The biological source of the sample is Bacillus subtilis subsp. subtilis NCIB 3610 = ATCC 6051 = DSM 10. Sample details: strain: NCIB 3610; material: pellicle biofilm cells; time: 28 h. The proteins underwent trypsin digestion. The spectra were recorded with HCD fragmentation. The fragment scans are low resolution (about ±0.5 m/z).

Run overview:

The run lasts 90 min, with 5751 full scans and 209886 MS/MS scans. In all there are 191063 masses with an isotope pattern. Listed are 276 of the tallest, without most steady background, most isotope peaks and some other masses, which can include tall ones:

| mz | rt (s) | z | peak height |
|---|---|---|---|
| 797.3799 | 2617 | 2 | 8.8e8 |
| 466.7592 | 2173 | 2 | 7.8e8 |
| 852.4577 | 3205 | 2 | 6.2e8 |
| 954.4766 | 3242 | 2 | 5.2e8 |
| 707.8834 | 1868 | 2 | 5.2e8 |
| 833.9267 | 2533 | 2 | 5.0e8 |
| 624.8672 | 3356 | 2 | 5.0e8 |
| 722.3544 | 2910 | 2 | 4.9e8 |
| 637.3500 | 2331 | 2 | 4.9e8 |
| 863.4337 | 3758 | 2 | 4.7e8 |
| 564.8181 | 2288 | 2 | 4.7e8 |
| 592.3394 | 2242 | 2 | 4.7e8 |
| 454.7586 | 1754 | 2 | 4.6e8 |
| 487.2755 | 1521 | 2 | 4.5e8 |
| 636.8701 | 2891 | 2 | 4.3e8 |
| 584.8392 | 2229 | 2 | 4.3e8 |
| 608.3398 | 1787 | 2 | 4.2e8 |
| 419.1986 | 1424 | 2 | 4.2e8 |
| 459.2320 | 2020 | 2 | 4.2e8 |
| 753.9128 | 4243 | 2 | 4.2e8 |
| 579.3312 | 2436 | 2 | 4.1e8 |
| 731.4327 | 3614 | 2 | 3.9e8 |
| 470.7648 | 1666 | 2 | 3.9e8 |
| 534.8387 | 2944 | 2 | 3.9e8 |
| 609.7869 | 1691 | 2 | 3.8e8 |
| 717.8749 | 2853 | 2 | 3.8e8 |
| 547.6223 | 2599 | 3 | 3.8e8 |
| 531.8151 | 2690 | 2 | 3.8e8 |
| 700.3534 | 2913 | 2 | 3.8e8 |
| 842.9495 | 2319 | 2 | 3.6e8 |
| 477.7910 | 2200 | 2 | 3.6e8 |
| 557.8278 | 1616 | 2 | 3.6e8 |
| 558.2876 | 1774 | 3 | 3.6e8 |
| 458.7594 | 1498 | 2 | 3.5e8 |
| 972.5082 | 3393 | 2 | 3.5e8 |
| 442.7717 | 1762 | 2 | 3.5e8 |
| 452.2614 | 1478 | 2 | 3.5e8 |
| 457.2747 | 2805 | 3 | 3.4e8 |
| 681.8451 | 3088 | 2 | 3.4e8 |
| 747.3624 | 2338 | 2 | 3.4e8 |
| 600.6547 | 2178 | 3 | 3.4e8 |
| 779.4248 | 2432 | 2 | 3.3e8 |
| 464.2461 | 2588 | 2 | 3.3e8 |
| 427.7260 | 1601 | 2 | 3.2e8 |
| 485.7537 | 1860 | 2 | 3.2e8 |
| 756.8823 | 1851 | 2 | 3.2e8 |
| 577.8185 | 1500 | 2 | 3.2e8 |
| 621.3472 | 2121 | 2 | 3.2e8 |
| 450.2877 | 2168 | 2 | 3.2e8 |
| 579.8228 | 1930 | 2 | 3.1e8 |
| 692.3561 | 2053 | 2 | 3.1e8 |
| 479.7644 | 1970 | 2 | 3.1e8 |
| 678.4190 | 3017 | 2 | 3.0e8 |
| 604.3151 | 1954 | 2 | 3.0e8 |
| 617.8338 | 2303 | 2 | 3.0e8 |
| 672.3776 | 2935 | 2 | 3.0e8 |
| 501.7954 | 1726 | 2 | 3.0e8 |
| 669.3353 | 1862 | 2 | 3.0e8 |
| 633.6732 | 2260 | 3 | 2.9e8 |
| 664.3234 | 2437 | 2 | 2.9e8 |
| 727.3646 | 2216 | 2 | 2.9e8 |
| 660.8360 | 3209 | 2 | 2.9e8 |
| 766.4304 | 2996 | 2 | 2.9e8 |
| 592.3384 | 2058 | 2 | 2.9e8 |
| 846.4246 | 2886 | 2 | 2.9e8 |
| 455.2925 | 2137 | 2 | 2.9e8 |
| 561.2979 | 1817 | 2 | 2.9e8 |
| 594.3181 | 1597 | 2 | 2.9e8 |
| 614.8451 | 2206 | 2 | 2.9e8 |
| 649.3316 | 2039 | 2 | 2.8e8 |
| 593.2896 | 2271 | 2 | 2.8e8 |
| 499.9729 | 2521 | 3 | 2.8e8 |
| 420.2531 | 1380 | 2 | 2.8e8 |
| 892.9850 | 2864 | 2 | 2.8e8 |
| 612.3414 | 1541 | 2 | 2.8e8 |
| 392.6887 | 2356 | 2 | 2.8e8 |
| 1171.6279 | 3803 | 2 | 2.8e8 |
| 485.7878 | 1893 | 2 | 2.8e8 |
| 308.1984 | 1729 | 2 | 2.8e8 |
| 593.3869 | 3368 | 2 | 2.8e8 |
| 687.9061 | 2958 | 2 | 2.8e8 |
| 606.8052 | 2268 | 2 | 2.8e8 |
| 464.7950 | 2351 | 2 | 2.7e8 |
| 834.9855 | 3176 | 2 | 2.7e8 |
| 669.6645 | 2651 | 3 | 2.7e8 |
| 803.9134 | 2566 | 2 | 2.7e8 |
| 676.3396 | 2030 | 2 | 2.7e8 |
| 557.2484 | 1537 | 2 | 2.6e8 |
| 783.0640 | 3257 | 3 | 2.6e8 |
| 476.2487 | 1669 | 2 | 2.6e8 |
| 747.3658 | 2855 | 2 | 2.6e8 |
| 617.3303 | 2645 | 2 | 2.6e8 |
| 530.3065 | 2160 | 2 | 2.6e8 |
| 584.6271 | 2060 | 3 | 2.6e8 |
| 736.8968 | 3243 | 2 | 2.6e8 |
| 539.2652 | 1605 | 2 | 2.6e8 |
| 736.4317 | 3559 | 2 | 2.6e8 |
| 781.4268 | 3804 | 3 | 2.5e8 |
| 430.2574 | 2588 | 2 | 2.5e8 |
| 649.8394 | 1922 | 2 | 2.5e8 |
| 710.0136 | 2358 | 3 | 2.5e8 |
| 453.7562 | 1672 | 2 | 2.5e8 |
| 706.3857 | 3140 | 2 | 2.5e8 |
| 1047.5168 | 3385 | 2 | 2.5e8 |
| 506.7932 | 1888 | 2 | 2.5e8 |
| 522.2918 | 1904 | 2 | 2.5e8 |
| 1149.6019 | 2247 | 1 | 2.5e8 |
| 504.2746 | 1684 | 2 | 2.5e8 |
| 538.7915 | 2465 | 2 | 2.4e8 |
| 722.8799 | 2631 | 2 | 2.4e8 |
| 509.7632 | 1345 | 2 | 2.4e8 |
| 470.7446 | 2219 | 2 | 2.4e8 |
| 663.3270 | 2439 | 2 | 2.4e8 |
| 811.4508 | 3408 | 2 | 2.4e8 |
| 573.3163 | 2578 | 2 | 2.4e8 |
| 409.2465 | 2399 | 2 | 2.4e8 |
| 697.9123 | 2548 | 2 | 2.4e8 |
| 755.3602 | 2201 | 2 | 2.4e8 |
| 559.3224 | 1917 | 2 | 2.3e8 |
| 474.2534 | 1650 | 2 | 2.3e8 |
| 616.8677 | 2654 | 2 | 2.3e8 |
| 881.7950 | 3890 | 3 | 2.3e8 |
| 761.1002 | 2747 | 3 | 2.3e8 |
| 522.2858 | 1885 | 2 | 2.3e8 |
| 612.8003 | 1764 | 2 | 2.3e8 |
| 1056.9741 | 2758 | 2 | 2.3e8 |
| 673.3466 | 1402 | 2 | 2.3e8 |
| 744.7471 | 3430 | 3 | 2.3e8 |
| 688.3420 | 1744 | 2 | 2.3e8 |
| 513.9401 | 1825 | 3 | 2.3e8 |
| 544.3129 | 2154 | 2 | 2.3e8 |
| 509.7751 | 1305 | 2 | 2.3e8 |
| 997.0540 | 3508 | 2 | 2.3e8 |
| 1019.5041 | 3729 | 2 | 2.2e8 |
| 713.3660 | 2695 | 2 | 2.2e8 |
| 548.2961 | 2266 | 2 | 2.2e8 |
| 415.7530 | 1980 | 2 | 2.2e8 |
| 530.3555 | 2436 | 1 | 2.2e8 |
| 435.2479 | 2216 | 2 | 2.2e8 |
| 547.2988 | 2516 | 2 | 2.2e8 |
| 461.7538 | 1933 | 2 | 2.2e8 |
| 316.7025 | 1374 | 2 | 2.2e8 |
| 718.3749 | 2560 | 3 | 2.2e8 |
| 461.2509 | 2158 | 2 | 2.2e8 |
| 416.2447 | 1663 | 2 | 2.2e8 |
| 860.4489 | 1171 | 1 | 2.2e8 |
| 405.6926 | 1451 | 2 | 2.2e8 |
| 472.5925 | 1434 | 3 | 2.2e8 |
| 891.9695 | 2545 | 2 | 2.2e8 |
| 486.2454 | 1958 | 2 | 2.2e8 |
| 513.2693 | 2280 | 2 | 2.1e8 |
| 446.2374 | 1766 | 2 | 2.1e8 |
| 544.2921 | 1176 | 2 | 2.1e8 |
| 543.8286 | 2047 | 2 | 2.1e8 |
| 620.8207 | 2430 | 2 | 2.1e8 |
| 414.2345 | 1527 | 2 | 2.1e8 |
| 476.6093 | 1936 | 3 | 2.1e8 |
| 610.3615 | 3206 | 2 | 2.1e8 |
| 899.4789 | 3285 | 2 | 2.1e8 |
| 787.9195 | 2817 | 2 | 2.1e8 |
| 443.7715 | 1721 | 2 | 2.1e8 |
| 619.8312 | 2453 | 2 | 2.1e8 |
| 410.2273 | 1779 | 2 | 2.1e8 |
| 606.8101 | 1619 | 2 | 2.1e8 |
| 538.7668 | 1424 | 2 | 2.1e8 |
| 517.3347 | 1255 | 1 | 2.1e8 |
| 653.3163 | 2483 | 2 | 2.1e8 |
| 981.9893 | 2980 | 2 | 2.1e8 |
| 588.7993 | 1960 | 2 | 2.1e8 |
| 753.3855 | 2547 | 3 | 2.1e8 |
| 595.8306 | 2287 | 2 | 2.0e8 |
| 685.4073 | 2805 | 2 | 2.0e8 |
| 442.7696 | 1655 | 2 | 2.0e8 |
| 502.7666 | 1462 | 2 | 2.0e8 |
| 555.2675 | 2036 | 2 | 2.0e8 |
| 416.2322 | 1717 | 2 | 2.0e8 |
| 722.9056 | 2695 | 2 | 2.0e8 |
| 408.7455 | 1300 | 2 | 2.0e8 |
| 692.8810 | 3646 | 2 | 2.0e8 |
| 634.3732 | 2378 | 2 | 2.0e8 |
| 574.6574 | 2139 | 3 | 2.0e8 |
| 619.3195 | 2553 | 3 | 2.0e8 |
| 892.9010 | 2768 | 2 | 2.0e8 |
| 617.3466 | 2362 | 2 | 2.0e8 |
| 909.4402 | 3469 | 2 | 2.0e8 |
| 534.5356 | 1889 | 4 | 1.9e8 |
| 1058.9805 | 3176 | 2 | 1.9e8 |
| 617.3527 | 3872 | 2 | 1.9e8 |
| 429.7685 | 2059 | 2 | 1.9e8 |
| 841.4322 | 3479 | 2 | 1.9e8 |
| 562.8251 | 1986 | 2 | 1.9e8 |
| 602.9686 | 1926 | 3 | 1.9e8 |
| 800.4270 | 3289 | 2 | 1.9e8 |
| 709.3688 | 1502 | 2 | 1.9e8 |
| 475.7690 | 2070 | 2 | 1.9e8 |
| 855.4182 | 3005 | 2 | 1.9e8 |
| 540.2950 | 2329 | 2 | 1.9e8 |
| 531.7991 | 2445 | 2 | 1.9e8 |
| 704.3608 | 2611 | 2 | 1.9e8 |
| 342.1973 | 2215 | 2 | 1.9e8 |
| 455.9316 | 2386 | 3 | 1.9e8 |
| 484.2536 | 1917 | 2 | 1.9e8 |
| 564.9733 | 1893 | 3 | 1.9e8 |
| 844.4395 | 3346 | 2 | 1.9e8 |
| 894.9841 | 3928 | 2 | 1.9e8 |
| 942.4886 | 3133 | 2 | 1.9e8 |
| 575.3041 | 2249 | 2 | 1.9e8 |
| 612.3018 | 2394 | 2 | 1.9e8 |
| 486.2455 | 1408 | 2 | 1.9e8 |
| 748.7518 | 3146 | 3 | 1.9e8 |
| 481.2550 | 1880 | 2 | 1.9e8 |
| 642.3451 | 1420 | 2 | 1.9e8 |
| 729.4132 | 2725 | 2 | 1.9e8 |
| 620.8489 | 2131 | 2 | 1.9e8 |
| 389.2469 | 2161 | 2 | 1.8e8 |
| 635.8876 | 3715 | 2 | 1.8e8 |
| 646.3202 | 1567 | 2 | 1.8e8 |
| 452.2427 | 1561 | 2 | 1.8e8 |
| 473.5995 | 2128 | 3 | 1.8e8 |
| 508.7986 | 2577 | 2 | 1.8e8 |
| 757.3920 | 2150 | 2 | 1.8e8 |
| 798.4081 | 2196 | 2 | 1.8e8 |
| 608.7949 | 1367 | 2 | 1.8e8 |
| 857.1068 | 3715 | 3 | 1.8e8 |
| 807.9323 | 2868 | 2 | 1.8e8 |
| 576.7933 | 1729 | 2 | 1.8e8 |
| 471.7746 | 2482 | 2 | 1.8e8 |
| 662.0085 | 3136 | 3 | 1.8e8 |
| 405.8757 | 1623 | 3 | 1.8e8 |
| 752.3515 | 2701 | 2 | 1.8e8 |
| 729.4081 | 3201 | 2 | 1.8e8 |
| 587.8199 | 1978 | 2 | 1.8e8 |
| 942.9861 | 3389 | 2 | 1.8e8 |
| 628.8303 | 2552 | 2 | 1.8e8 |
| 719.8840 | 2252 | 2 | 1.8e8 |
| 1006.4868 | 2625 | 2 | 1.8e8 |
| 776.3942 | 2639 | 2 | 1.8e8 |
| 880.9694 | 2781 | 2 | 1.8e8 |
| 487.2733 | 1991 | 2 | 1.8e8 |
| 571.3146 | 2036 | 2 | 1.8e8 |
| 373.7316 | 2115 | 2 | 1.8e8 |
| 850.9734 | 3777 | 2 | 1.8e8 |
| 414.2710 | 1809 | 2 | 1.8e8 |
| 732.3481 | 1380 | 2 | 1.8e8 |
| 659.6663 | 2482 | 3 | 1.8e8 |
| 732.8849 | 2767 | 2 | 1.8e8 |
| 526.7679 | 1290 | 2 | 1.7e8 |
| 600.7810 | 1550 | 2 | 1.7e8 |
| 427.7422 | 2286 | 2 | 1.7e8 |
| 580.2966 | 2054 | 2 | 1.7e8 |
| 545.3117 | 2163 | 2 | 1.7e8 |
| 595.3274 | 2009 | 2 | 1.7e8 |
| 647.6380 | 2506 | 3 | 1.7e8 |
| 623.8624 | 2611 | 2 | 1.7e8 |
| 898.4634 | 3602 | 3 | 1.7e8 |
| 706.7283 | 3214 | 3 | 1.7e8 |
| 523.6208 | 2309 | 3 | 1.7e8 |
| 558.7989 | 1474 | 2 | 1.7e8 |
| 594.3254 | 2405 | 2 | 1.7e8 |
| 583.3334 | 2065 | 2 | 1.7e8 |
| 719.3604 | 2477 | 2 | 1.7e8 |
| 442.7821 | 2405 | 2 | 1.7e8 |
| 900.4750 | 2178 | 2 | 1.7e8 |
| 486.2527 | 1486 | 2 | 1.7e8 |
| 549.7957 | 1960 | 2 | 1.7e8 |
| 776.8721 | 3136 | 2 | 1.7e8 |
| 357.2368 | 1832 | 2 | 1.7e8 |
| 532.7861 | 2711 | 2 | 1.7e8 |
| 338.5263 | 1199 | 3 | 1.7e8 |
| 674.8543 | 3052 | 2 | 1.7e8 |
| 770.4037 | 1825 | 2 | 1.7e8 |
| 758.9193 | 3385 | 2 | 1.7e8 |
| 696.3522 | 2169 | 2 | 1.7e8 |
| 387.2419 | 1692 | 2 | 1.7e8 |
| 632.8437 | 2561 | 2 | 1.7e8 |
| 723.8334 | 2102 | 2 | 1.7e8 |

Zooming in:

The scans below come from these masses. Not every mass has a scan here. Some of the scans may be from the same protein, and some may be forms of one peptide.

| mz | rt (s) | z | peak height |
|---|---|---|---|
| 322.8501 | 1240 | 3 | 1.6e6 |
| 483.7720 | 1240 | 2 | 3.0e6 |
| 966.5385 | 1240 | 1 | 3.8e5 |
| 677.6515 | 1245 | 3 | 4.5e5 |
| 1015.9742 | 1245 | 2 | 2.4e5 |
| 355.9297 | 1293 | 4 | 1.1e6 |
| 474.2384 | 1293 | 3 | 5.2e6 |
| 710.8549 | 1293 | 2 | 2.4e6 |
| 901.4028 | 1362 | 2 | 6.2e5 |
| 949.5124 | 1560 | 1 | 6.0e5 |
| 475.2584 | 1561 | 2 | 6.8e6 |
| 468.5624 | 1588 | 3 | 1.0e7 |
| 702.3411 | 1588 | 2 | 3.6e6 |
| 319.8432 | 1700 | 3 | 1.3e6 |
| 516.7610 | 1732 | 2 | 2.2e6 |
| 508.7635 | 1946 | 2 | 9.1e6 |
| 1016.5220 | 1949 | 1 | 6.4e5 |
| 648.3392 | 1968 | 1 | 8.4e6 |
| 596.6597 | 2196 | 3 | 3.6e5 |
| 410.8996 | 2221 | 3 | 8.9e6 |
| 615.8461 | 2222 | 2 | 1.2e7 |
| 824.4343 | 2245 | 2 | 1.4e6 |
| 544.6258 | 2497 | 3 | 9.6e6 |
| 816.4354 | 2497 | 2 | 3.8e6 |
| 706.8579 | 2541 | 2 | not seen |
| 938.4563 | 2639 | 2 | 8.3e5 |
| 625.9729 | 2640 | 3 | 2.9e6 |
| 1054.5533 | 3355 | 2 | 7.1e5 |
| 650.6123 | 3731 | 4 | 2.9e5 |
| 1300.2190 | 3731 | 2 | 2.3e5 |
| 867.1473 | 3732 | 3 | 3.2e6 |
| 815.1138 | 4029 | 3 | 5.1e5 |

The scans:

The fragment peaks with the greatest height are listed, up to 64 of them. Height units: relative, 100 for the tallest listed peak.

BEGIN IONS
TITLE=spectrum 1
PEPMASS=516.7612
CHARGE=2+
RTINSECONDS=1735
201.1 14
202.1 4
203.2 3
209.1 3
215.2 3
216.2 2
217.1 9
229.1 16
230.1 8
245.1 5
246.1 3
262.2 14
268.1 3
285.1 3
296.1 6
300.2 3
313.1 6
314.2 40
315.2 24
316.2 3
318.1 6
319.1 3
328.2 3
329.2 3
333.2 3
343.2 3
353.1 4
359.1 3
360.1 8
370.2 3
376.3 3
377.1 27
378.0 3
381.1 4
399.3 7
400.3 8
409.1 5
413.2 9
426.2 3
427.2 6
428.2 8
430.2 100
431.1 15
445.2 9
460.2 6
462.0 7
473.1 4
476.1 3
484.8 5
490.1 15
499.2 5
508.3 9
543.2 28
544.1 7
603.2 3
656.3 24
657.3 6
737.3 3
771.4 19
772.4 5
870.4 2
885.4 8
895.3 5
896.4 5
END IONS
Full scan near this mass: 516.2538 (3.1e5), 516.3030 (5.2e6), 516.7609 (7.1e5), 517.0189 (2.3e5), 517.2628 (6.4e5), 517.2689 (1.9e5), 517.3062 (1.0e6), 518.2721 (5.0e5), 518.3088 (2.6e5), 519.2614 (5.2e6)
Peptide call: M(+15.99)NDLIPSAR
ID confidence: high
Peaks accounted for:
y2-17	229.1
b2-17	245.1
y2	246.1
b2	262.2
y3	333.2
b3-18	359.1
b3-17	360.1
b3	377.1
b3 isotope	378.0
y4-17	413.2
y4	430.2
y4 isotope	431.1
b4-17	473.1
b4	490.1
y5	543.2
y5 isotope	544.1
b5	603.2
y6	656.3
y6 isotope	657.3
y7	771.4
y7 isotope	772.4
y8	885.4

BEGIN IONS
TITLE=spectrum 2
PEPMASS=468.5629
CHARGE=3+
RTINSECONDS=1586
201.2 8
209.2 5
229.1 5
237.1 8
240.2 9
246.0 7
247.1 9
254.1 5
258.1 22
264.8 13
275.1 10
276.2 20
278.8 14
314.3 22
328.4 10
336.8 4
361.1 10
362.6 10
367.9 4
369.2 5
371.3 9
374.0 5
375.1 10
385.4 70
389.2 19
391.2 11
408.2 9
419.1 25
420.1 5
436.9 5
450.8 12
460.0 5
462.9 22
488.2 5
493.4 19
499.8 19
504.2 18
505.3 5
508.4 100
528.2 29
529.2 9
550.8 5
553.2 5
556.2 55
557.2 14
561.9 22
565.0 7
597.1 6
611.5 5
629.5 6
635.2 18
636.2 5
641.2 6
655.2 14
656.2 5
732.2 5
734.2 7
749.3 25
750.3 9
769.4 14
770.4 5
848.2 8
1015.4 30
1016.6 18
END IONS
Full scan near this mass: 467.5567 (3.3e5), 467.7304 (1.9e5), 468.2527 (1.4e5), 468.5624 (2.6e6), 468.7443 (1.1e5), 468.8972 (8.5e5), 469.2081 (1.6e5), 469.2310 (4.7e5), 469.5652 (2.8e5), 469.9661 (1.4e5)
Peptide call: (-17.03)-QAVHHVNMDIEK
ID confidence: high
Peaks accounted for:
a3	254.1
y2-18	258.1
y2	276.2
b5^2	278.8
b6^2	328.4
y6^2 or y9^3	375.1
b7^2	385.4
y3	389.2
a4	391.2
y10^3	408.2
b4	419.1
b4 isotope	420.1
b8^2	450.8
precursor-18^3	462.9
y8^2	493.4
y4	504.2
y4 isotope	505.3
b9^2	508.4
a5	528.2
b5	556.2
b5 isotope	557.2
y9^2	561.9
y10^2	611.5
y5	635.2
y5 isotope	636.2
b6	655.2
b6 isotope	656.2
y6	749.3
y6 isotope	750.3
b7	769.4
b7 isotope	770.4
y7	848.2
b9	1015.4
b9 isotope	1016.6

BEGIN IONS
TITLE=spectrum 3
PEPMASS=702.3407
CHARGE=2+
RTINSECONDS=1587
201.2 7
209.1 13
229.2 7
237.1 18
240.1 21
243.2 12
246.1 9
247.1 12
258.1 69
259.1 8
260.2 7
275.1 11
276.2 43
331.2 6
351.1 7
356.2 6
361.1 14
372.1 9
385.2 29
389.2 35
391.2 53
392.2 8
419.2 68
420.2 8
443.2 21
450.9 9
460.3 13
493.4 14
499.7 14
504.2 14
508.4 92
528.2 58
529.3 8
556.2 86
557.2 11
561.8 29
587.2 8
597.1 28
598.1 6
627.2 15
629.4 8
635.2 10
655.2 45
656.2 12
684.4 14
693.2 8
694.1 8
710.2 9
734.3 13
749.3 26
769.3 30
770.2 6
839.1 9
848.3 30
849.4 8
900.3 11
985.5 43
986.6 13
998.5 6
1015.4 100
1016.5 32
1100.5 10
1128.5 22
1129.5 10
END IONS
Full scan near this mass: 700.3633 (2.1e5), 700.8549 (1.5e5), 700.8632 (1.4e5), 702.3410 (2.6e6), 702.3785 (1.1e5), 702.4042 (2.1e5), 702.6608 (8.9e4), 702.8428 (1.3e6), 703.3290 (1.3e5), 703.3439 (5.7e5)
Same neutral mass as scan 2, in a different charge state and at about the same time. The peaks in common include that scan's y2, y3, y4, y5, y6, y7, y8^2 and y9^2.
Peptide call: (-17.03)-QAVHHVNMDIEK
ID confidence: high
Peaks accounted for:
y2-18	258.1
y2	276.2
y3-17	372.1
b7^2	385.2
y3	389.2
b4	419.2
b4 isotope	420.2
b8^2	450.9
y8^2	493.4
y4	504.2
b9^2	508.4
a5	528.2
b5	556.2
b5 isotope	557.2
y9^2	561.8
b11^2	629.4
y5	635.2
b6	655.2
b6 isotope	656.2
precursor-18^2	693.2
y6	749.3
b7	769.3
b7 isotope	770.2
y7	848.3
y7 isotope	849.4
b8	900.3
y8	985.5
y8 isotope	986.6
b9-17	998.5
b9	1015.4
b9 isotope	1016.5
a10	1100.5
b10	1128.5
b10 isotope	1129.5

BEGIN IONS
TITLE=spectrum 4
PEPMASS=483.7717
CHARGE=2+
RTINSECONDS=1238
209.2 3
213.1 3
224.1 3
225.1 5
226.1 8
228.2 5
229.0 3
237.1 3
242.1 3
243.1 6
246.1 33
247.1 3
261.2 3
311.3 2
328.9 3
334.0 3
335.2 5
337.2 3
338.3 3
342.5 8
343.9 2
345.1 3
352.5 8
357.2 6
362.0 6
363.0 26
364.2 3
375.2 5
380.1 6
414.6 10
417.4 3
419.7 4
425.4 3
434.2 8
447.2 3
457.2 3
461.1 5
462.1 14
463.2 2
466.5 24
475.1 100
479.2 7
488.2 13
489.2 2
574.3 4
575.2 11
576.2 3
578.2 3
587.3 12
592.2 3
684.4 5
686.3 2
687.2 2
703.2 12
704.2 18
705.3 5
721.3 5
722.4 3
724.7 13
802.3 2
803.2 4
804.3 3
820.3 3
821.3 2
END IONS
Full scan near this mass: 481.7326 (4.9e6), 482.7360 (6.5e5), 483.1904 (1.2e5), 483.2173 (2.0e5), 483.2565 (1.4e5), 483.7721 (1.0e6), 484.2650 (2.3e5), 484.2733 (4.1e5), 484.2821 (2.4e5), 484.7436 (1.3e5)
Peptide call: QNHVLEVK
ID confidence: high
Peaks accounted for:
b2-18	225.1
b2-17	226.1
y2-18	228.2
b2	243.1
y2	246.1
y3-18	357.2
b3-18	362.0
b3-17 or y6^2	363.0
y3	375.2
b3	380.1
b4-18	461.1
b4-17	462.1
b4-17 isotope	463.2
precursor-18^2	475.1
b4	479.2
y4	488.2
y4 isotope	489.2
b5-18	574.3
b5-17	575.2
b5-17 isotope	576.2
y5	587.3
b5	592.2
b6-18	703.2
b6-17	704.2
b6-17 isotope	705.3
b6	721.3
b6 isotope	722.4
b7	820.3

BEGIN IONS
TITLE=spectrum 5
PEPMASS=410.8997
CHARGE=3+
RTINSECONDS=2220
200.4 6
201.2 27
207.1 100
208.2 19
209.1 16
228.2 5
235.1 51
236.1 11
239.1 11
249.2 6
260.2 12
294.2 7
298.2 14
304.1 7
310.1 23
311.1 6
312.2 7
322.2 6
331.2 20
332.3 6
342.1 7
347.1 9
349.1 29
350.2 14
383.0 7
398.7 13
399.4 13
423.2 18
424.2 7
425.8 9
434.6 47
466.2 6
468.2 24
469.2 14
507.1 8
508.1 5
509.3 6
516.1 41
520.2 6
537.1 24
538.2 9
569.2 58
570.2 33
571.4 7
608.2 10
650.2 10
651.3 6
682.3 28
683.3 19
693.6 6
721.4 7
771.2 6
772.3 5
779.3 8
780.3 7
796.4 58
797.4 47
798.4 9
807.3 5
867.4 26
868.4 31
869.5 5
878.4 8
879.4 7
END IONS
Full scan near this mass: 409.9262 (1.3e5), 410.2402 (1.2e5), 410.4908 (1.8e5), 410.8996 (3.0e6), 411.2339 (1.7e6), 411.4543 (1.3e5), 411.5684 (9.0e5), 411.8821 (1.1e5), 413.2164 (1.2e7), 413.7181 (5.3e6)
Peptide call: SIYANITHALK
ID confidence: high
Peaks accounted for:
b2	201.2
y4^2	235.1
y2	260.2
y3	331.2
y7^2	398.7
y8^2	434.6
y4	468.2
y9^2	516.1
y5	569.2
y6	682.3
y7	796.4
y8	867.4

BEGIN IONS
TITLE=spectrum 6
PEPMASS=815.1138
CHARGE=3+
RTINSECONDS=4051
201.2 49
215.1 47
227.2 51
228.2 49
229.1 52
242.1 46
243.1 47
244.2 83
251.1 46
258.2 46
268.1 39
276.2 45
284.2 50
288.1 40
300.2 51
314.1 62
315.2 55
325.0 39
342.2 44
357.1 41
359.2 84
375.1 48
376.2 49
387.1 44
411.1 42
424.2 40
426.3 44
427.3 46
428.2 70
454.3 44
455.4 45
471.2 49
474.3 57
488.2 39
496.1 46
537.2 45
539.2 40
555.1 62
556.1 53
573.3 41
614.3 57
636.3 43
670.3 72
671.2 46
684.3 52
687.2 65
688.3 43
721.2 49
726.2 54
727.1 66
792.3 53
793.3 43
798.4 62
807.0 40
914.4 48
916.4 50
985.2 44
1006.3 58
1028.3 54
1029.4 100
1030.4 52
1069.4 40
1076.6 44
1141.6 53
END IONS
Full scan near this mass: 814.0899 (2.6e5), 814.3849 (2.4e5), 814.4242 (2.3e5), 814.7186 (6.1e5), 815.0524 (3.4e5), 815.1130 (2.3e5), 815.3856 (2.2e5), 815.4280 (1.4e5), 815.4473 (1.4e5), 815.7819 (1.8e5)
Peptide call: AEGEILYEGLNILGGNINVVSLR
ID confidence: high
Peaks accounted for:
b3	258.2
y2	288.1
y3	375.1
b4	387.1
y4	474.3
y5	573.3
y6	687.2
y8	914.4
y17^2	916.4
y10	1028.3
y19^2	1029.4
y11	1141.6

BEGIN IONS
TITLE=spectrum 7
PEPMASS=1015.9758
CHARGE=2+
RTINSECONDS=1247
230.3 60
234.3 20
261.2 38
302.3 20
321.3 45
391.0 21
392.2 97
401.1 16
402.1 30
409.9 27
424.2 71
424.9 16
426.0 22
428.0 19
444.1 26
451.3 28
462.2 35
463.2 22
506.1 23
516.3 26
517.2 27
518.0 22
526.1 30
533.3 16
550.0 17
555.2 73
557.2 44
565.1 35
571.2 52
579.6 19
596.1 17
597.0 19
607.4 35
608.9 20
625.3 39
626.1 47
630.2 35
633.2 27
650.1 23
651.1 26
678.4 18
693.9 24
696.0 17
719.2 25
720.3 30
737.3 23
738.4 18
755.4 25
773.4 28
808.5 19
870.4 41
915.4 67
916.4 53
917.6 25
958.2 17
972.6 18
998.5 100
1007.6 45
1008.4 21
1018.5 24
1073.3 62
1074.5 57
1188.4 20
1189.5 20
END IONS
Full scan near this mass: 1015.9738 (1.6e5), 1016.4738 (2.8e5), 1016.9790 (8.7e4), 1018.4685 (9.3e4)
Peptide call: TKGDNNAAADSAPVSDENVR
ID confidence: high
Peaks accounted for:
b2	230.3
b4	402.1
b5	516.3
y4	517.2
b13^2	607.4
b6	630.2
y6	719.2
b8-17	755.4
y8	915.4
b10	958.2
y10	1073.3
y11	1188.4

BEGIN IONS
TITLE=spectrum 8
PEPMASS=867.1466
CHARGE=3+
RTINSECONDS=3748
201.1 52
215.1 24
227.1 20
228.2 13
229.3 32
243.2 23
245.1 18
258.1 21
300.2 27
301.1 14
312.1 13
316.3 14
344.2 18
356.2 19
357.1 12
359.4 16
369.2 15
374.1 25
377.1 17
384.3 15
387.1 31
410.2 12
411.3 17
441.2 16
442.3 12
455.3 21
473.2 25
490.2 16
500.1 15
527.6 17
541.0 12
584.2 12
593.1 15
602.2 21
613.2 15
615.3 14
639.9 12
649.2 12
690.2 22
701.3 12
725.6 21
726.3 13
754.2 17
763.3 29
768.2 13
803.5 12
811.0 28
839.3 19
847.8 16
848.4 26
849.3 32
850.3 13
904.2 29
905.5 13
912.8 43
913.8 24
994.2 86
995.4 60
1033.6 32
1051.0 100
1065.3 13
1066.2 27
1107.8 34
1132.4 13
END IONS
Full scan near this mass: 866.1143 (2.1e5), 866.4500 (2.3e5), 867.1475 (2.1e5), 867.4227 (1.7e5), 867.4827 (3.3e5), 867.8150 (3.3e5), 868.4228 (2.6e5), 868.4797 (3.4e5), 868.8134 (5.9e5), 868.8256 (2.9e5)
Against scan 6, this peptide measures about 156.10 Da heavier. The peaks in common include scan 6's b3 and b4. Shifted by that mass, divided by the ion's charge: that scan's y17^2 to 994.2 (y18^2 here).
Peptide call: AEGEILYEGLNILGGNINVVSLRR
ID confidence: fairly high
Peaks accounted for:
b2	201.1
b3	258.1
b4-18	369.2
b4	387.1
b5	500.1
y11^2	593.1
b6	613.2
y14^2	763.3
y16^2	848.4
y17^2	912.8
y18^2	994.2
y19^2	1051.0

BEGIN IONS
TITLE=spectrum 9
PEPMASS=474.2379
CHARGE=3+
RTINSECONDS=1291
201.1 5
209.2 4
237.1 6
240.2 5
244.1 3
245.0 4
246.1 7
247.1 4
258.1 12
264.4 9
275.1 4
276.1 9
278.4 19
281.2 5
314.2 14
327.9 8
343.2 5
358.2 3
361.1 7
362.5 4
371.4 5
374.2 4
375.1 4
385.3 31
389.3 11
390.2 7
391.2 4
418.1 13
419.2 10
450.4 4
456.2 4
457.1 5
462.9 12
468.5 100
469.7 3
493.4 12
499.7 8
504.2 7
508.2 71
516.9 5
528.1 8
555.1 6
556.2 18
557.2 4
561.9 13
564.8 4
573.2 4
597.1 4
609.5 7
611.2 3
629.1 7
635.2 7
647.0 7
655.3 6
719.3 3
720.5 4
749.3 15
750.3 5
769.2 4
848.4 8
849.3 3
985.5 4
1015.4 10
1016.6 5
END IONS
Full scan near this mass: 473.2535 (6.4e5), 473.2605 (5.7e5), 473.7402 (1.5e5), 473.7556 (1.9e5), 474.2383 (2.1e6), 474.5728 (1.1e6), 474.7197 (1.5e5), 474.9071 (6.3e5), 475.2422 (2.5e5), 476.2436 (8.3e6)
Relative to scan 2, the neutral mass is about 17.03 Da heavier. The peaks in common include that scan's y2, y3, y4, y5, y6, y7, y8^2 and y9^2. Moved by the same mass, divided by the ion's charge: scan 2's b9^2 to 516.9.
Peptide call: QAVHHVNMDIEK
ID confidence: high
Peaks accounted for:
y2-18	258.1
y2	276.1
b6-18^2	327.9
y3	389.3
b4-18	418.1
precursor-18^3	468.5
y8^2	493.4
y4	504.2
b9-18^2 or b9-17^2	508.2
b9^2	516.9
b5-17	556.2
b5-17 isotope	557.2
y9^2	561.9
y5	635.2
b6-17	655.3
y6	749.3
y6 isotope	750.3
y7	848.4
y7 isotope	849.3
y8	985.5
b9-17	1015.4
b9-17 isotope	1016.6

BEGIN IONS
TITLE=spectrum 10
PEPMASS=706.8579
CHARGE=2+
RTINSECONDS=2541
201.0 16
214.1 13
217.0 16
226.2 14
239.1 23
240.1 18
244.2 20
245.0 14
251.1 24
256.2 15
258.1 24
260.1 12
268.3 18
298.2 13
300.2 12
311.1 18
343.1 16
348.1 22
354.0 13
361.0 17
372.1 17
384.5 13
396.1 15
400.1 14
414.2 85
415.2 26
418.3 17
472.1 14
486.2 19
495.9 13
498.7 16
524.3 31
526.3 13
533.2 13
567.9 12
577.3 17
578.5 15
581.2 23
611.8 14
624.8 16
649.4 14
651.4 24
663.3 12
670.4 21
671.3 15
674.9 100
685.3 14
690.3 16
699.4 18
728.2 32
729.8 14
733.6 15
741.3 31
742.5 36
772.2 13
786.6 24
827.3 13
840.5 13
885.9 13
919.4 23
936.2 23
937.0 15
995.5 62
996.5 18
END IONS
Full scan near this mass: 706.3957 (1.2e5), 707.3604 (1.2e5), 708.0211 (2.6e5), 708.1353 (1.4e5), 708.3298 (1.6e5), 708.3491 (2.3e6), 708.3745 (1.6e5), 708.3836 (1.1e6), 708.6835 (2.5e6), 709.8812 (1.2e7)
Peptide call: SSGGEPAVFGYTLK
ID confidence: high
Peaks accounted for:
b3-18	214.1
y2	260.1
y3-18	343.1
y3	361.0
b5-18	400.1
y7^2	414.2
b5	418.3
y4	524.3
y5	581.2
y13^2	663.3
b8	685.3
y6	728.2
y7	827.3
y9	995.5
y9 isotope	996.5

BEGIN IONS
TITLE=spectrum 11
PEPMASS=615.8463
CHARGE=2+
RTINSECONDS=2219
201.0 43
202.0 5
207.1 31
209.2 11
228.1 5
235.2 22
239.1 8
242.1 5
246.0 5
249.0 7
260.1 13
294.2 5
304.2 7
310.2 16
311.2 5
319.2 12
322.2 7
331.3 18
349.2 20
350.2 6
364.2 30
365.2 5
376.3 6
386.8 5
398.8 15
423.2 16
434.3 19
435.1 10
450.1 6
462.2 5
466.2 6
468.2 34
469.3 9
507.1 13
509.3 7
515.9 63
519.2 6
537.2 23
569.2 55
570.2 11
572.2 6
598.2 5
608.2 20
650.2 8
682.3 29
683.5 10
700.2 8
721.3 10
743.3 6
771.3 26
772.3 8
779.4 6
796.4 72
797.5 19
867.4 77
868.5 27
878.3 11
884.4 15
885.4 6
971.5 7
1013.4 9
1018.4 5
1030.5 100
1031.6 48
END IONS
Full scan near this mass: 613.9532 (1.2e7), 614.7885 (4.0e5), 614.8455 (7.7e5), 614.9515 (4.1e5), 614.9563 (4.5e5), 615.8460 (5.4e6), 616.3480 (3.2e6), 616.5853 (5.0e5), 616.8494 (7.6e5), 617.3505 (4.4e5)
Same neutral mass as scan 5, at another charge and at about the same time. Recurring here: scan 5's y4, y5, y6, y7, y7^2, y8, y8^2 and y9^2.
Peptide call: SIYANITHALK
ID confidence: high
Peaks accounted for:
b2	201.0
y2-18	242.1
y2	260.1
y3	331.3
b3	364.2
b3 isotope	365.2
y7^2	398.8
y8^2	434.3
b4	435.1
y4-18	450.1
y4	468.2
y4 isotope	469.3
y9^2	515.9
y5	569.2
y5 isotope	570.2
y10^2	572.2
y6	682.3
y7-17	779.4
y7	796.4
y7 isotope	797.5
y8	867.4
y8 isotope	868.5
b9	971.5
y9-17	1013.4
y9	1030.5
y9 isotope	1031.6

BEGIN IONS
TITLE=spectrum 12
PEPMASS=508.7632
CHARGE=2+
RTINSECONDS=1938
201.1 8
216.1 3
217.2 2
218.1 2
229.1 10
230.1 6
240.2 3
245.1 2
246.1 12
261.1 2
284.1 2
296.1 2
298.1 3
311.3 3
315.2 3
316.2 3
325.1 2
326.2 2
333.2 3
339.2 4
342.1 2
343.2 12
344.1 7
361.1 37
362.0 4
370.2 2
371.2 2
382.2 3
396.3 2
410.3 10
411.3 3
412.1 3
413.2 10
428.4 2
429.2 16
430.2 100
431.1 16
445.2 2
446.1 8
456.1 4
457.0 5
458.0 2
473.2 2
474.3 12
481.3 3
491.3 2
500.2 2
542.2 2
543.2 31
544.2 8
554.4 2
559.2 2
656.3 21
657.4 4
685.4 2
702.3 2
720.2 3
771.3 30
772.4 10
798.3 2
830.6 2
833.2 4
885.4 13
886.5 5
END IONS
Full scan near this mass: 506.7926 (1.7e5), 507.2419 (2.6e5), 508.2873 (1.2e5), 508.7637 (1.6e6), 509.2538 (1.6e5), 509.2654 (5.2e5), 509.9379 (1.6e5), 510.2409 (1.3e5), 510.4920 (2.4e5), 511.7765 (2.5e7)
Compared with scan 1, the neutral mass is about 16.00 Da lighter. Shared peaks include that scan's y4, y5, y6 and y8. Shifted by that mass: scan 1's b3 to 361.1, b4 to 474.3.
Peptide call: MNDLIPSAR
ID confidence: high
Peaks accounted for:
y2-17 or b2-17	229.1
y2 or b2	246.1
b3-18	343.2
b3	361.1
b3 isotope	362.0
y4-18	412.1
y4-17	413.2
y4	430.2
y4 isotope	431.1
a4	446.1
b4-18	456.1
b4	474.3
y5	543.2
y5 isotope	544.2
y6	656.3
y6 isotope	657.4
b7 or y7	771.3
y8	885.4
y8 isotope	886.5

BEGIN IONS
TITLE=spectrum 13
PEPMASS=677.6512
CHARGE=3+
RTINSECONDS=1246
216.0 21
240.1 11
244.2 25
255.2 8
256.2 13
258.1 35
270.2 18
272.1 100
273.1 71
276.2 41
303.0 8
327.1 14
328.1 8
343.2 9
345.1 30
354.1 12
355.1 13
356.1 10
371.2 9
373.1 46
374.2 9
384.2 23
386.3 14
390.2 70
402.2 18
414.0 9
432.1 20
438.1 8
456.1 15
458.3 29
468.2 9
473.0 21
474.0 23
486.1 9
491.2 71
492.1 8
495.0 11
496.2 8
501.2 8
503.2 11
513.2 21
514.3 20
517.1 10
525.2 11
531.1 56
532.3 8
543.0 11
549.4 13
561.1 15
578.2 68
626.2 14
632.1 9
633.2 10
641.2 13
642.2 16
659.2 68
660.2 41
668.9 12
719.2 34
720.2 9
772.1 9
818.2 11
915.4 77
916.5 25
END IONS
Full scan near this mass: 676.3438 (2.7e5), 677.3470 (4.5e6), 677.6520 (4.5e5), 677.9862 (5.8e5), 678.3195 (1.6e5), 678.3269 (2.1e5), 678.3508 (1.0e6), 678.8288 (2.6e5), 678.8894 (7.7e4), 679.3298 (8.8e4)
Same neutral mass as scan 7, at another charge and at about the same time. Shared peaks include that scan's b4, y4, y6 and y8.
Peptide call: TKGDNNAAADSAPVSDENVR
ID confidence: fairly high
Peaks accounted for:
y3-17	371.2
b4-18	384.2
b4	402.2
y8^2	458.3
y4	517.1
y5	632.1
y6	719.2
y6 isotope	720.2
b8	772.1
y7	818.2
y8	915.4
y8 isotope	916.5

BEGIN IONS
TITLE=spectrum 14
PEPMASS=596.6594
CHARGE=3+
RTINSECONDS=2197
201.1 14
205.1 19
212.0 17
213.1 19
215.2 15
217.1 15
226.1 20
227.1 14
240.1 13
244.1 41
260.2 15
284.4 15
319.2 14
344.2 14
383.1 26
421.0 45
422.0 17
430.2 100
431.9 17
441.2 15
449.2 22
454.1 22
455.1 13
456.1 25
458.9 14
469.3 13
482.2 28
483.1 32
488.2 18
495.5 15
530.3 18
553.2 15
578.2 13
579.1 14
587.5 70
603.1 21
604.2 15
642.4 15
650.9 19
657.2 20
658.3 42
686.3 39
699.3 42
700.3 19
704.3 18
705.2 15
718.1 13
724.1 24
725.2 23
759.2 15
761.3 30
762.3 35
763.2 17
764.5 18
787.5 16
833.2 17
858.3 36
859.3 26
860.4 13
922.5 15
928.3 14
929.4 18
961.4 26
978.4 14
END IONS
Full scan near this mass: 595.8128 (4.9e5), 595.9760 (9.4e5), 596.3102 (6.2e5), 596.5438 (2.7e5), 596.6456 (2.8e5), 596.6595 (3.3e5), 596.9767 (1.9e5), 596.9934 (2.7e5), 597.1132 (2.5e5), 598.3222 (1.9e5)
Peptide call: REIGMVFQKPNPFPK
ID confidence: high
Peaks accounted for:
y2	244.1
b4	456.1
y4	488.2
b11^2	650.9
b6	686.3
y6	699.3
y6 isotope	700.3
b8	961.4

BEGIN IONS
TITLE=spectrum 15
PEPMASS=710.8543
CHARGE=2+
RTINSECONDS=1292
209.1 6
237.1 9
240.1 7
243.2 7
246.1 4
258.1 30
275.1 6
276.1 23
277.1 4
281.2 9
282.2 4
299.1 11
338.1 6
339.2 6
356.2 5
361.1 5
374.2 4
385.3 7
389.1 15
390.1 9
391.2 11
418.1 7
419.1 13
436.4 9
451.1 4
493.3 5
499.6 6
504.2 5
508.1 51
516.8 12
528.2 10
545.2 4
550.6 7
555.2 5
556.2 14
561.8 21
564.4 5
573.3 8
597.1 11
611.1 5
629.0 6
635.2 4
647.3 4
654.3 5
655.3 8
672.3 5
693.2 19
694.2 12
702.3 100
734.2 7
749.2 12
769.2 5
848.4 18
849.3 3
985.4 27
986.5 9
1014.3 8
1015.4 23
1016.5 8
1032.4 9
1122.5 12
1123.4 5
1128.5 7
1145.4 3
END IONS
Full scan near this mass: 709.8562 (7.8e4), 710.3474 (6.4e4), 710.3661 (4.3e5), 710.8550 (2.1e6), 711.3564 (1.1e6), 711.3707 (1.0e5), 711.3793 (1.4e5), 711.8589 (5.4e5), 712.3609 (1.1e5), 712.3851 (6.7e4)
Same neutral mass as scan 9, in a different charge state and at about the same time. Shared peaks include that scan's y3, y4, y5, y6, y7, y8, y8^2 and y9^2.
Peptide call: QAVHHVNMDIEK
ID confidence: high
Peaks accounted for:
y2-18	258.1
y2	276.1
b3-18	281.2
b3	299.1
y3	389.1
b4-18	418.1
b4-17	419.1
b4	436.4
y8^2	493.3
y4	504.2
b9^2	516.8
a5	545.2
b5-18	555.2
b5-17	556.2
y9^2	561.8
b5	573.3
y5	635.2
b6-18	654.3
b6-17	655.3
b6	672.3
precursor-18^2	702.3
y6	749.2
b7-17	769.2
y7	848.4
y7 isotope	849.3
y8	985.4
y8 isotope	986.5
b9-18	1014.3
b9-17	1015.4
b9-17 isotope	1016.5
b9	1032.4
y9	1122.5
y9 isotope	1123.4
b10-17	1128.5
b10	1145.4

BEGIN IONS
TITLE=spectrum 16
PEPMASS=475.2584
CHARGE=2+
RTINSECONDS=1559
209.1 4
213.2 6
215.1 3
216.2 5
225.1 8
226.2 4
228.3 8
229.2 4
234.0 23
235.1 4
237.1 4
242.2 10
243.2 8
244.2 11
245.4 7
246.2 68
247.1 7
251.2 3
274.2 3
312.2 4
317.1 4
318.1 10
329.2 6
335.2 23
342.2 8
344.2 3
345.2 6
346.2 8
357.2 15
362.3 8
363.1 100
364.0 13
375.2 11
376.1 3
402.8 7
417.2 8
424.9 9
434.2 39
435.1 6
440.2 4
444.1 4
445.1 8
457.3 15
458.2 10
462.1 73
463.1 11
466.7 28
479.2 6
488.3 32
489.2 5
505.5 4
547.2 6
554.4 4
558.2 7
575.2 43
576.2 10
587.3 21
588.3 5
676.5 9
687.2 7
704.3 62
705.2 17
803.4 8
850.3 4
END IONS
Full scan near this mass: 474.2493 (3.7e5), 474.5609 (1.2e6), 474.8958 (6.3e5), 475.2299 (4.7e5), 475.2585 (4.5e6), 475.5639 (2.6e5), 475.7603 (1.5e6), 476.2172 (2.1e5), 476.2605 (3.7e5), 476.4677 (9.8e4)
Against scan 4, the neutral mass is about 17.03 Da lighter. The peaks in common include scan 4's y2, y3, y4 and y5. Moved by the same mass: scan 4's b3 to 363.1, b4 to 462.1, b5 to 575.2, b6 to 704.3, b7 to 803.4.
Peptide call: (-17.03)-QNHVLEVK
ID confidence: high
Peaks accounted for:
y2	246.2
a3	335.2
b3-18	345.2
b3-17	346.2
b3	363.1
b3 isotope	364.0
y3	375.2
y3 isotope	376.1
b4-18	444.1
b4-17	445.1
b4	462.1
b4 isotope	463.1
y4	488.3
y4 isotope	489.2
a5	547.2
b5-17	558.2
b5	575.2
b5 isotope	576.2
y5	587.3
y5 isotope	588.3
b6-17	687.2
b6	704.3
b6 isotope	705.2
b7	803.4

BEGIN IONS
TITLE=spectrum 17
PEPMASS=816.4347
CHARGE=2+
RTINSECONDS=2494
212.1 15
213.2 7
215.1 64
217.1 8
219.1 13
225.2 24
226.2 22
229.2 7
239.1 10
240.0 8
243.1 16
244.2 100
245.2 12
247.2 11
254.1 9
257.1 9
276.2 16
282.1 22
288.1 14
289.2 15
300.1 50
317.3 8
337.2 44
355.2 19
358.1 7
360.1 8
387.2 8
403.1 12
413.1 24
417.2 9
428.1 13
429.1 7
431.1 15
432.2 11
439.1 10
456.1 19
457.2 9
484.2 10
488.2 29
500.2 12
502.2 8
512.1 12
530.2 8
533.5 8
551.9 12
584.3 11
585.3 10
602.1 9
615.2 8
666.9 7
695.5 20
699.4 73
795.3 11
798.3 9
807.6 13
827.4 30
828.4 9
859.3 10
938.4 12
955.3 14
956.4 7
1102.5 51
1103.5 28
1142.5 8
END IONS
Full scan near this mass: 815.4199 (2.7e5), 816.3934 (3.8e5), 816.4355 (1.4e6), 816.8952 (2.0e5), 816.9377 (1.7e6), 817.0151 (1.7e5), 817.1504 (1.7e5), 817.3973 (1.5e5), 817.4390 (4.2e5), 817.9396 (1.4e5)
Against scan 14, this peptide measures about 156.10 Da lighter. Recurring here: scan 14's y2, y4 and y6. Shifted by that mass: that scan's b4 to 300.1 (b3 here), b6 to 530.2 (b5 here).
Peptide call: EIGMVFQKPNPFPK
ID confidence: high
Peaks accounted for:
a2	215.1
b2-18	225.2
b2	243.1
y2	244.2
b3-18	282.1
b3	300.1
a4	403.1
b4-18	413.1
b4	431.1
y4	488.2
a5	502.2
b5-18	512.1
b5	530.2
y9^2	551.9
y5-18	584.3
y11^2	666.9
y12^2	695.5
y6	699.4
precursor-18^2	807.6
y7	827.4
y7 isotope	828.4
y9	1102.5
y9 isotope	1103.5

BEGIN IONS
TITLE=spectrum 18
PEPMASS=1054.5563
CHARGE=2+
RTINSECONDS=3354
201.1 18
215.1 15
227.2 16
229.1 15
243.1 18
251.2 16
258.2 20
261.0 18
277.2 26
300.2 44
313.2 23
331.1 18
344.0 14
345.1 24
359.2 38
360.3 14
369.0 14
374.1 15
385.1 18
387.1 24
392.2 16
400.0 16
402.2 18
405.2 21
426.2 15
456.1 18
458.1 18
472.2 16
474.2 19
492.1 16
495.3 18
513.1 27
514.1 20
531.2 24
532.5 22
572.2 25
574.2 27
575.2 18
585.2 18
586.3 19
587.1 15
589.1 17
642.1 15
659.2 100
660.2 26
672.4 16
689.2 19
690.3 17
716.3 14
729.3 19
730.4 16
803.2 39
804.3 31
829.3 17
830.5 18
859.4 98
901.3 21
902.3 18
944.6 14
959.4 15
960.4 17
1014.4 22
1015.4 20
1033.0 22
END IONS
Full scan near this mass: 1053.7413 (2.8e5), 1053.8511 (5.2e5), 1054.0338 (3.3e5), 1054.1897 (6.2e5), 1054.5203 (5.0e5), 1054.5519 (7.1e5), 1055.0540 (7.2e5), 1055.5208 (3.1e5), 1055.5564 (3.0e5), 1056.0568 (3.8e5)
Peptide call: SVLSGSMEPEFNTGSLILVK
ID confidence: high
Peaks accounted for:
y2-17	229.1
b3	300.2
y3	359.2
b4	387.1
b5-18	426.2
y4	472.2
b6-18	513.1
b6	531.2
y5	585.2
y12^2	659.2
y6	672.4
y7	729.3
y8	830.5
y9	944.6

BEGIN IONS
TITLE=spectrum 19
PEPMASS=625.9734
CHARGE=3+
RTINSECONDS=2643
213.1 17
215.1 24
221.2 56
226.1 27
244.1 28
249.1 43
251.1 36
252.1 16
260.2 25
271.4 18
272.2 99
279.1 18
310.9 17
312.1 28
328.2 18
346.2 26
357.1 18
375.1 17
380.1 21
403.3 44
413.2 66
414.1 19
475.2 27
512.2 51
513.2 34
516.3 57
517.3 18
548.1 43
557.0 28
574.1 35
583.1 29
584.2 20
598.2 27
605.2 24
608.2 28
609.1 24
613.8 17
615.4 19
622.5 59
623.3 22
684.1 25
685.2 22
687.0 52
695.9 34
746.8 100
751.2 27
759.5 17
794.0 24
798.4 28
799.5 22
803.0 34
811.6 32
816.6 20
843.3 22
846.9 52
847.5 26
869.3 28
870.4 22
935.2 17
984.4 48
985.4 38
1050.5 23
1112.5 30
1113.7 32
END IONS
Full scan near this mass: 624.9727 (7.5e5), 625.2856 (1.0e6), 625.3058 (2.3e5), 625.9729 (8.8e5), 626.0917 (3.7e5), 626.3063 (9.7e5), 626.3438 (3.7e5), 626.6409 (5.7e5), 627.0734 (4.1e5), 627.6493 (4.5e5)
Peptide call: GDVITFMQDANTAVTHR
ID confidence: high
Peaks accounted for:
b3	272.2
y2	312.1
a4	357.1
y3	413.2
y3 isotope	414.1
y4	512.2
y10^2	557.0
y5	583.1
y11^2	622.5
y12^2	695.9
y13^2	746.8
y14-18^2	794.0
y7	798.4
y14^2	803.0
y8	869.3
y9	984.4
y9 isotope	985.4
y10	1112.5

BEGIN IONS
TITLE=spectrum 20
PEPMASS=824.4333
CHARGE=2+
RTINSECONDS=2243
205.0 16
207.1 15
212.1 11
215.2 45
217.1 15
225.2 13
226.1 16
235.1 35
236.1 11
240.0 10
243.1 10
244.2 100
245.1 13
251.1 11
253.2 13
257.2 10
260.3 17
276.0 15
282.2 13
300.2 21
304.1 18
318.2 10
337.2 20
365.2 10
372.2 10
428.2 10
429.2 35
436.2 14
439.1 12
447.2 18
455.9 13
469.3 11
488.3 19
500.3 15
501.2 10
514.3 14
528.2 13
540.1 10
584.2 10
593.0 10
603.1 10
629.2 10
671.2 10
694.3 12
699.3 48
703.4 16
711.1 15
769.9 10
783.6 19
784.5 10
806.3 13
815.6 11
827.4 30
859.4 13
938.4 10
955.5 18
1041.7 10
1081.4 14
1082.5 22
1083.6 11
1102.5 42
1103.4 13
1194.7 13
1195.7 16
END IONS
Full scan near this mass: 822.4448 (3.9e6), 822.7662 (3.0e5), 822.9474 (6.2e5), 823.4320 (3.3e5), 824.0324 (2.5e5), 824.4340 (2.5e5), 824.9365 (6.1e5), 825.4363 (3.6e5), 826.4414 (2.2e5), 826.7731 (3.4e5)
Relative to scan 17, this peptide measures about 16.00 Da heavier. The peaks in common include that scan's b2, b3, y2, y4, y6, y7 and y9. Shifted by that mass: scan 17's b4 to 447.2.
Peptide call: EIGM(+15.99)VFQKPNPFPK
ID confidence: high
Peaks accounted for:
a2	215.2
b2-18	225.2
b2	243.1
y2	244.2
b3-18	282.2
b3	300.2
b4-18	429.2
b4	447.2
y4	488.3
b5-18	528.2
y6	699.3
precursor-18^2	815.6
y7	827.4
y8-17	938.4
y8	955.5
y9	1102.5
y9 isotope	1103.4

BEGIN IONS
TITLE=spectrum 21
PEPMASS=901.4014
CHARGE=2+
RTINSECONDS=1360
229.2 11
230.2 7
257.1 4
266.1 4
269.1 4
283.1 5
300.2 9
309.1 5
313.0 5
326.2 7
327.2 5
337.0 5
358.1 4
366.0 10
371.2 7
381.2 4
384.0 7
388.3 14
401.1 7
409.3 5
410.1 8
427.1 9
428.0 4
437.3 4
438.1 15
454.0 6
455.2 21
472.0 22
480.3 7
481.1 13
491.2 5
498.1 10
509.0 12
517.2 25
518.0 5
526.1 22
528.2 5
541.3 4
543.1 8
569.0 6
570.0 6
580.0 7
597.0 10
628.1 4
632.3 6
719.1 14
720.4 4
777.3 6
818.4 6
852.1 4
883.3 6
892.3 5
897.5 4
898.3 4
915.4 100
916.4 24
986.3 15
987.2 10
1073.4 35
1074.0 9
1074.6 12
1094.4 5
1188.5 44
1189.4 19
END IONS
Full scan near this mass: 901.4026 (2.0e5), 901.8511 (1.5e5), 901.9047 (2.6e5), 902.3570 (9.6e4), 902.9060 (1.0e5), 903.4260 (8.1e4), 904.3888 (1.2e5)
Relative to scan 13, the neutral mass is about 229.14 Da lighter. Recurring here: that scan's y4, y5, y6, y7 and y8. Moved by the same mass: scan 13's b8 to 543.1 (b6 here).
Peptide call: GDNNAAADSAPVSDENVR
ID confidence: high
Peaks accounted for:
y2-17	257.1
b3-18	269.1
y3-17	371.2
b4-17	384.0
y3	388.3
b4	401.1
b5-18	454.0
b5-17	455.2
b5	472.0
y4	517.2
b6-17	526.1
b6	543.1
b7-17	597.0
y5	632.3
y6	719.1
y7	818.4
precursor-18^2	892.3
y8-18	897.5
y8-17	898.3
y8	915.4
y8 isotope	916.4
y9	986.3
y9 isotope	987.2
y10	1073.4
y11	1188.5
y11 isotope	1189.4

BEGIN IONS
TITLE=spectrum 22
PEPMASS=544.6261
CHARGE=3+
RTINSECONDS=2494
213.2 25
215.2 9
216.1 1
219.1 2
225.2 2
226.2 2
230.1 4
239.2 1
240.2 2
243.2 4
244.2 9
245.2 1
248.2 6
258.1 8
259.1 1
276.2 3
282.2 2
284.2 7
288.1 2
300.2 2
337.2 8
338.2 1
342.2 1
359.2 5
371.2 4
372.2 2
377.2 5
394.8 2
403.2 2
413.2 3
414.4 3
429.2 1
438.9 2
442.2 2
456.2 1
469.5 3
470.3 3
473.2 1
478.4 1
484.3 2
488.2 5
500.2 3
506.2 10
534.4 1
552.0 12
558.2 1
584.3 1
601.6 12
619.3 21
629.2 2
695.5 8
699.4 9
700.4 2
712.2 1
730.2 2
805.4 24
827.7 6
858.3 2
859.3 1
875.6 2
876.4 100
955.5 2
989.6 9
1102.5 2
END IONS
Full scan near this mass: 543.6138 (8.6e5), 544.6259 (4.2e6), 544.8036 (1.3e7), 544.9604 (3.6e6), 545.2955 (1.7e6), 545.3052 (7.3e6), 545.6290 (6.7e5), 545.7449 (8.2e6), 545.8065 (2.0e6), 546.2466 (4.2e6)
Same neutral mass as scan 17, in a different charge state and at about the same time. Shared peaks include scan 17's b2, y2, y4, y6, y9^2 and y12^2.
Peptide call: EIGMVFQKPNPFPK
ID confidence: high
Peaks accounted for:
a2	215.2
b2-18	225.2
b2	243.2
y2	244.2
b4-18	413.2
y7^2	414.4
y4-18	470.3
y4	488.2
y9^2	552.0
y10^2	601.6
y12^2	695.5
y6	699.4
y6 isotope	700.4
b7	805.4

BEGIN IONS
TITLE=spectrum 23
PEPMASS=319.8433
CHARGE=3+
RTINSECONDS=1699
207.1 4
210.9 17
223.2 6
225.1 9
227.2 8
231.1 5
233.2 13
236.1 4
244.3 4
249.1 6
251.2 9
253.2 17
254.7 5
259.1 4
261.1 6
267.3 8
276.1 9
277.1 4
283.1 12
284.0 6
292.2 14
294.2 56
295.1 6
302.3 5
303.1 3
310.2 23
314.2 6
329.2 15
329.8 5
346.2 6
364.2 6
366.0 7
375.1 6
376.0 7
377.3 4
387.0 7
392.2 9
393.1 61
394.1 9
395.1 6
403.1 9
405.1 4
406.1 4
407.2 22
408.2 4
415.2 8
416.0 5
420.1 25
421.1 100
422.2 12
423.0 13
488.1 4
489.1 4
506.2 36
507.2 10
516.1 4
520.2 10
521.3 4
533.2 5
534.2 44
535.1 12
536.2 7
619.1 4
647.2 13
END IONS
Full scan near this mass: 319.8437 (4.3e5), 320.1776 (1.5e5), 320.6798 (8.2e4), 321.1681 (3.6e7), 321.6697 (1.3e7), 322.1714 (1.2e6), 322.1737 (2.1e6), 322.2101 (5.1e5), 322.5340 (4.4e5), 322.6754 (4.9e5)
Peptide call: QGDHLLFK
ID confidence: high
Peaks accounted for:
b5-18^2	267.3
b5^2 or y2-18	276.1
b3-18	283.1
y2	294.2
y5^2	329.2
y3	407.2
y3 isotope	408.2
y7^2	415.2
y4	520.2
y4 isotope	521.3

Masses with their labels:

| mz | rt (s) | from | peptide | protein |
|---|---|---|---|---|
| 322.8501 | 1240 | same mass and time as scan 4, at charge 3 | QNHVLEVK | pstB2 |
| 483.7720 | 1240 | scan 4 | QNHVLEVK | pstB2 |
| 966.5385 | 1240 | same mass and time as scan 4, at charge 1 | QNHVLEVK | pstB2 |
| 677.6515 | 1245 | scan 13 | TKGDNNAAADSAPVSDENVR | sipW |
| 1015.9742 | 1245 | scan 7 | TKGDNNAAADSAPVSDENVR | sipW |
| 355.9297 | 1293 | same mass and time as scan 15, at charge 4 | QAVHHVNMDIEK | pstB2 |
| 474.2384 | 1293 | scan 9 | QAVHHVNMDIEK | pstB2 |
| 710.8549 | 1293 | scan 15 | QAVHHVNMDIEK | pstB2 |
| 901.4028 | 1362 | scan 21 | GDNNAAADSAPVSDENVR | sipW |
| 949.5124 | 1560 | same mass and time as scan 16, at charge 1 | (-17.03)-QNHVLEVK | pstB2 |
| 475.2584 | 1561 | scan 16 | (-17.03)-QNHVLEVK | pstB2 |
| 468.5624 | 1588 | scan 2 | (-17.03)-QAVHHVNMDIEK | pstB2 |
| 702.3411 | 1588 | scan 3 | (-17.03)-QAVHHVNMDIEK | pstB2 |
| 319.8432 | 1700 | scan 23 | QGDHLLFK | sipW |
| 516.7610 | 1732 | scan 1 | M(+15.99)NDLIPSAR | pstB2 |
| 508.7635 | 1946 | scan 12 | MNDLIPSAR | pstB2 |
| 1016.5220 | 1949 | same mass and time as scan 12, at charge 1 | MNDLIPSAR | pstB2 |
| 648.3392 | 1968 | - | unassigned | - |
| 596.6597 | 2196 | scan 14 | REIGMVFQKPNPFPK | pstB2 |
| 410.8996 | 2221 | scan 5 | SIYANITHALK | pstB2 |
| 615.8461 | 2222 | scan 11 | SIYANITHALK | pstB2 |
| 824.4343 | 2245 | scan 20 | EIGM(+15.99)VFQKPNPFPK | pstB2 |
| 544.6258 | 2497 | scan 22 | EIGMVFQKPNPFPK | pstB2 |
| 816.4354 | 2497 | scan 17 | EIGMVFQKPNPFPK | pstB2 |
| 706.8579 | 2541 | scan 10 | SSGGEPAVFGYTLK | sipW |
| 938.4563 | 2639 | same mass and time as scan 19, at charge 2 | GDVITFMQDANTAVTHR | sipW |
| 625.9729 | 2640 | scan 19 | GDVITFMQDANTAVTHR | sipW |
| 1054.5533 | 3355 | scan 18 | SVLSGSMEPEFNTGSLILVK | sipW |
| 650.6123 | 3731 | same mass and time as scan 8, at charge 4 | AEGEILYEGLNILGGNINVVSLRR | pstB2 |
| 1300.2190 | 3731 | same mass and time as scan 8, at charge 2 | AEGEILYEGLNILGGNINVVSLRR | pstB2 |
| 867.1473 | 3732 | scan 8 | AEGEILYEGLNILGGNINVVSLRR | pstB2 |
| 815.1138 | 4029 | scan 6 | AEGEILYEGLNILGGNINVVSLR | pstB2 |

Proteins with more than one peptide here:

- Scans 1, 2, 3, 4, 5, 6, 8, 9, 11, 12, 14, 15, 16, 17, 20 and 22: 8 peptides of Phosphate import ATP-binding protein PstB 2 (pstB2, P46341). These scans cover residues 19-26, 36-47 and 71-128 of its 269 residues.
- Scans 7, 10, 13, 18, 19, 21 and 23: 6 peptides of Signal peptidase I W (sipW, P54506). These scans cover residues 28-61, 72-88 and 95-122 of its 190 residues.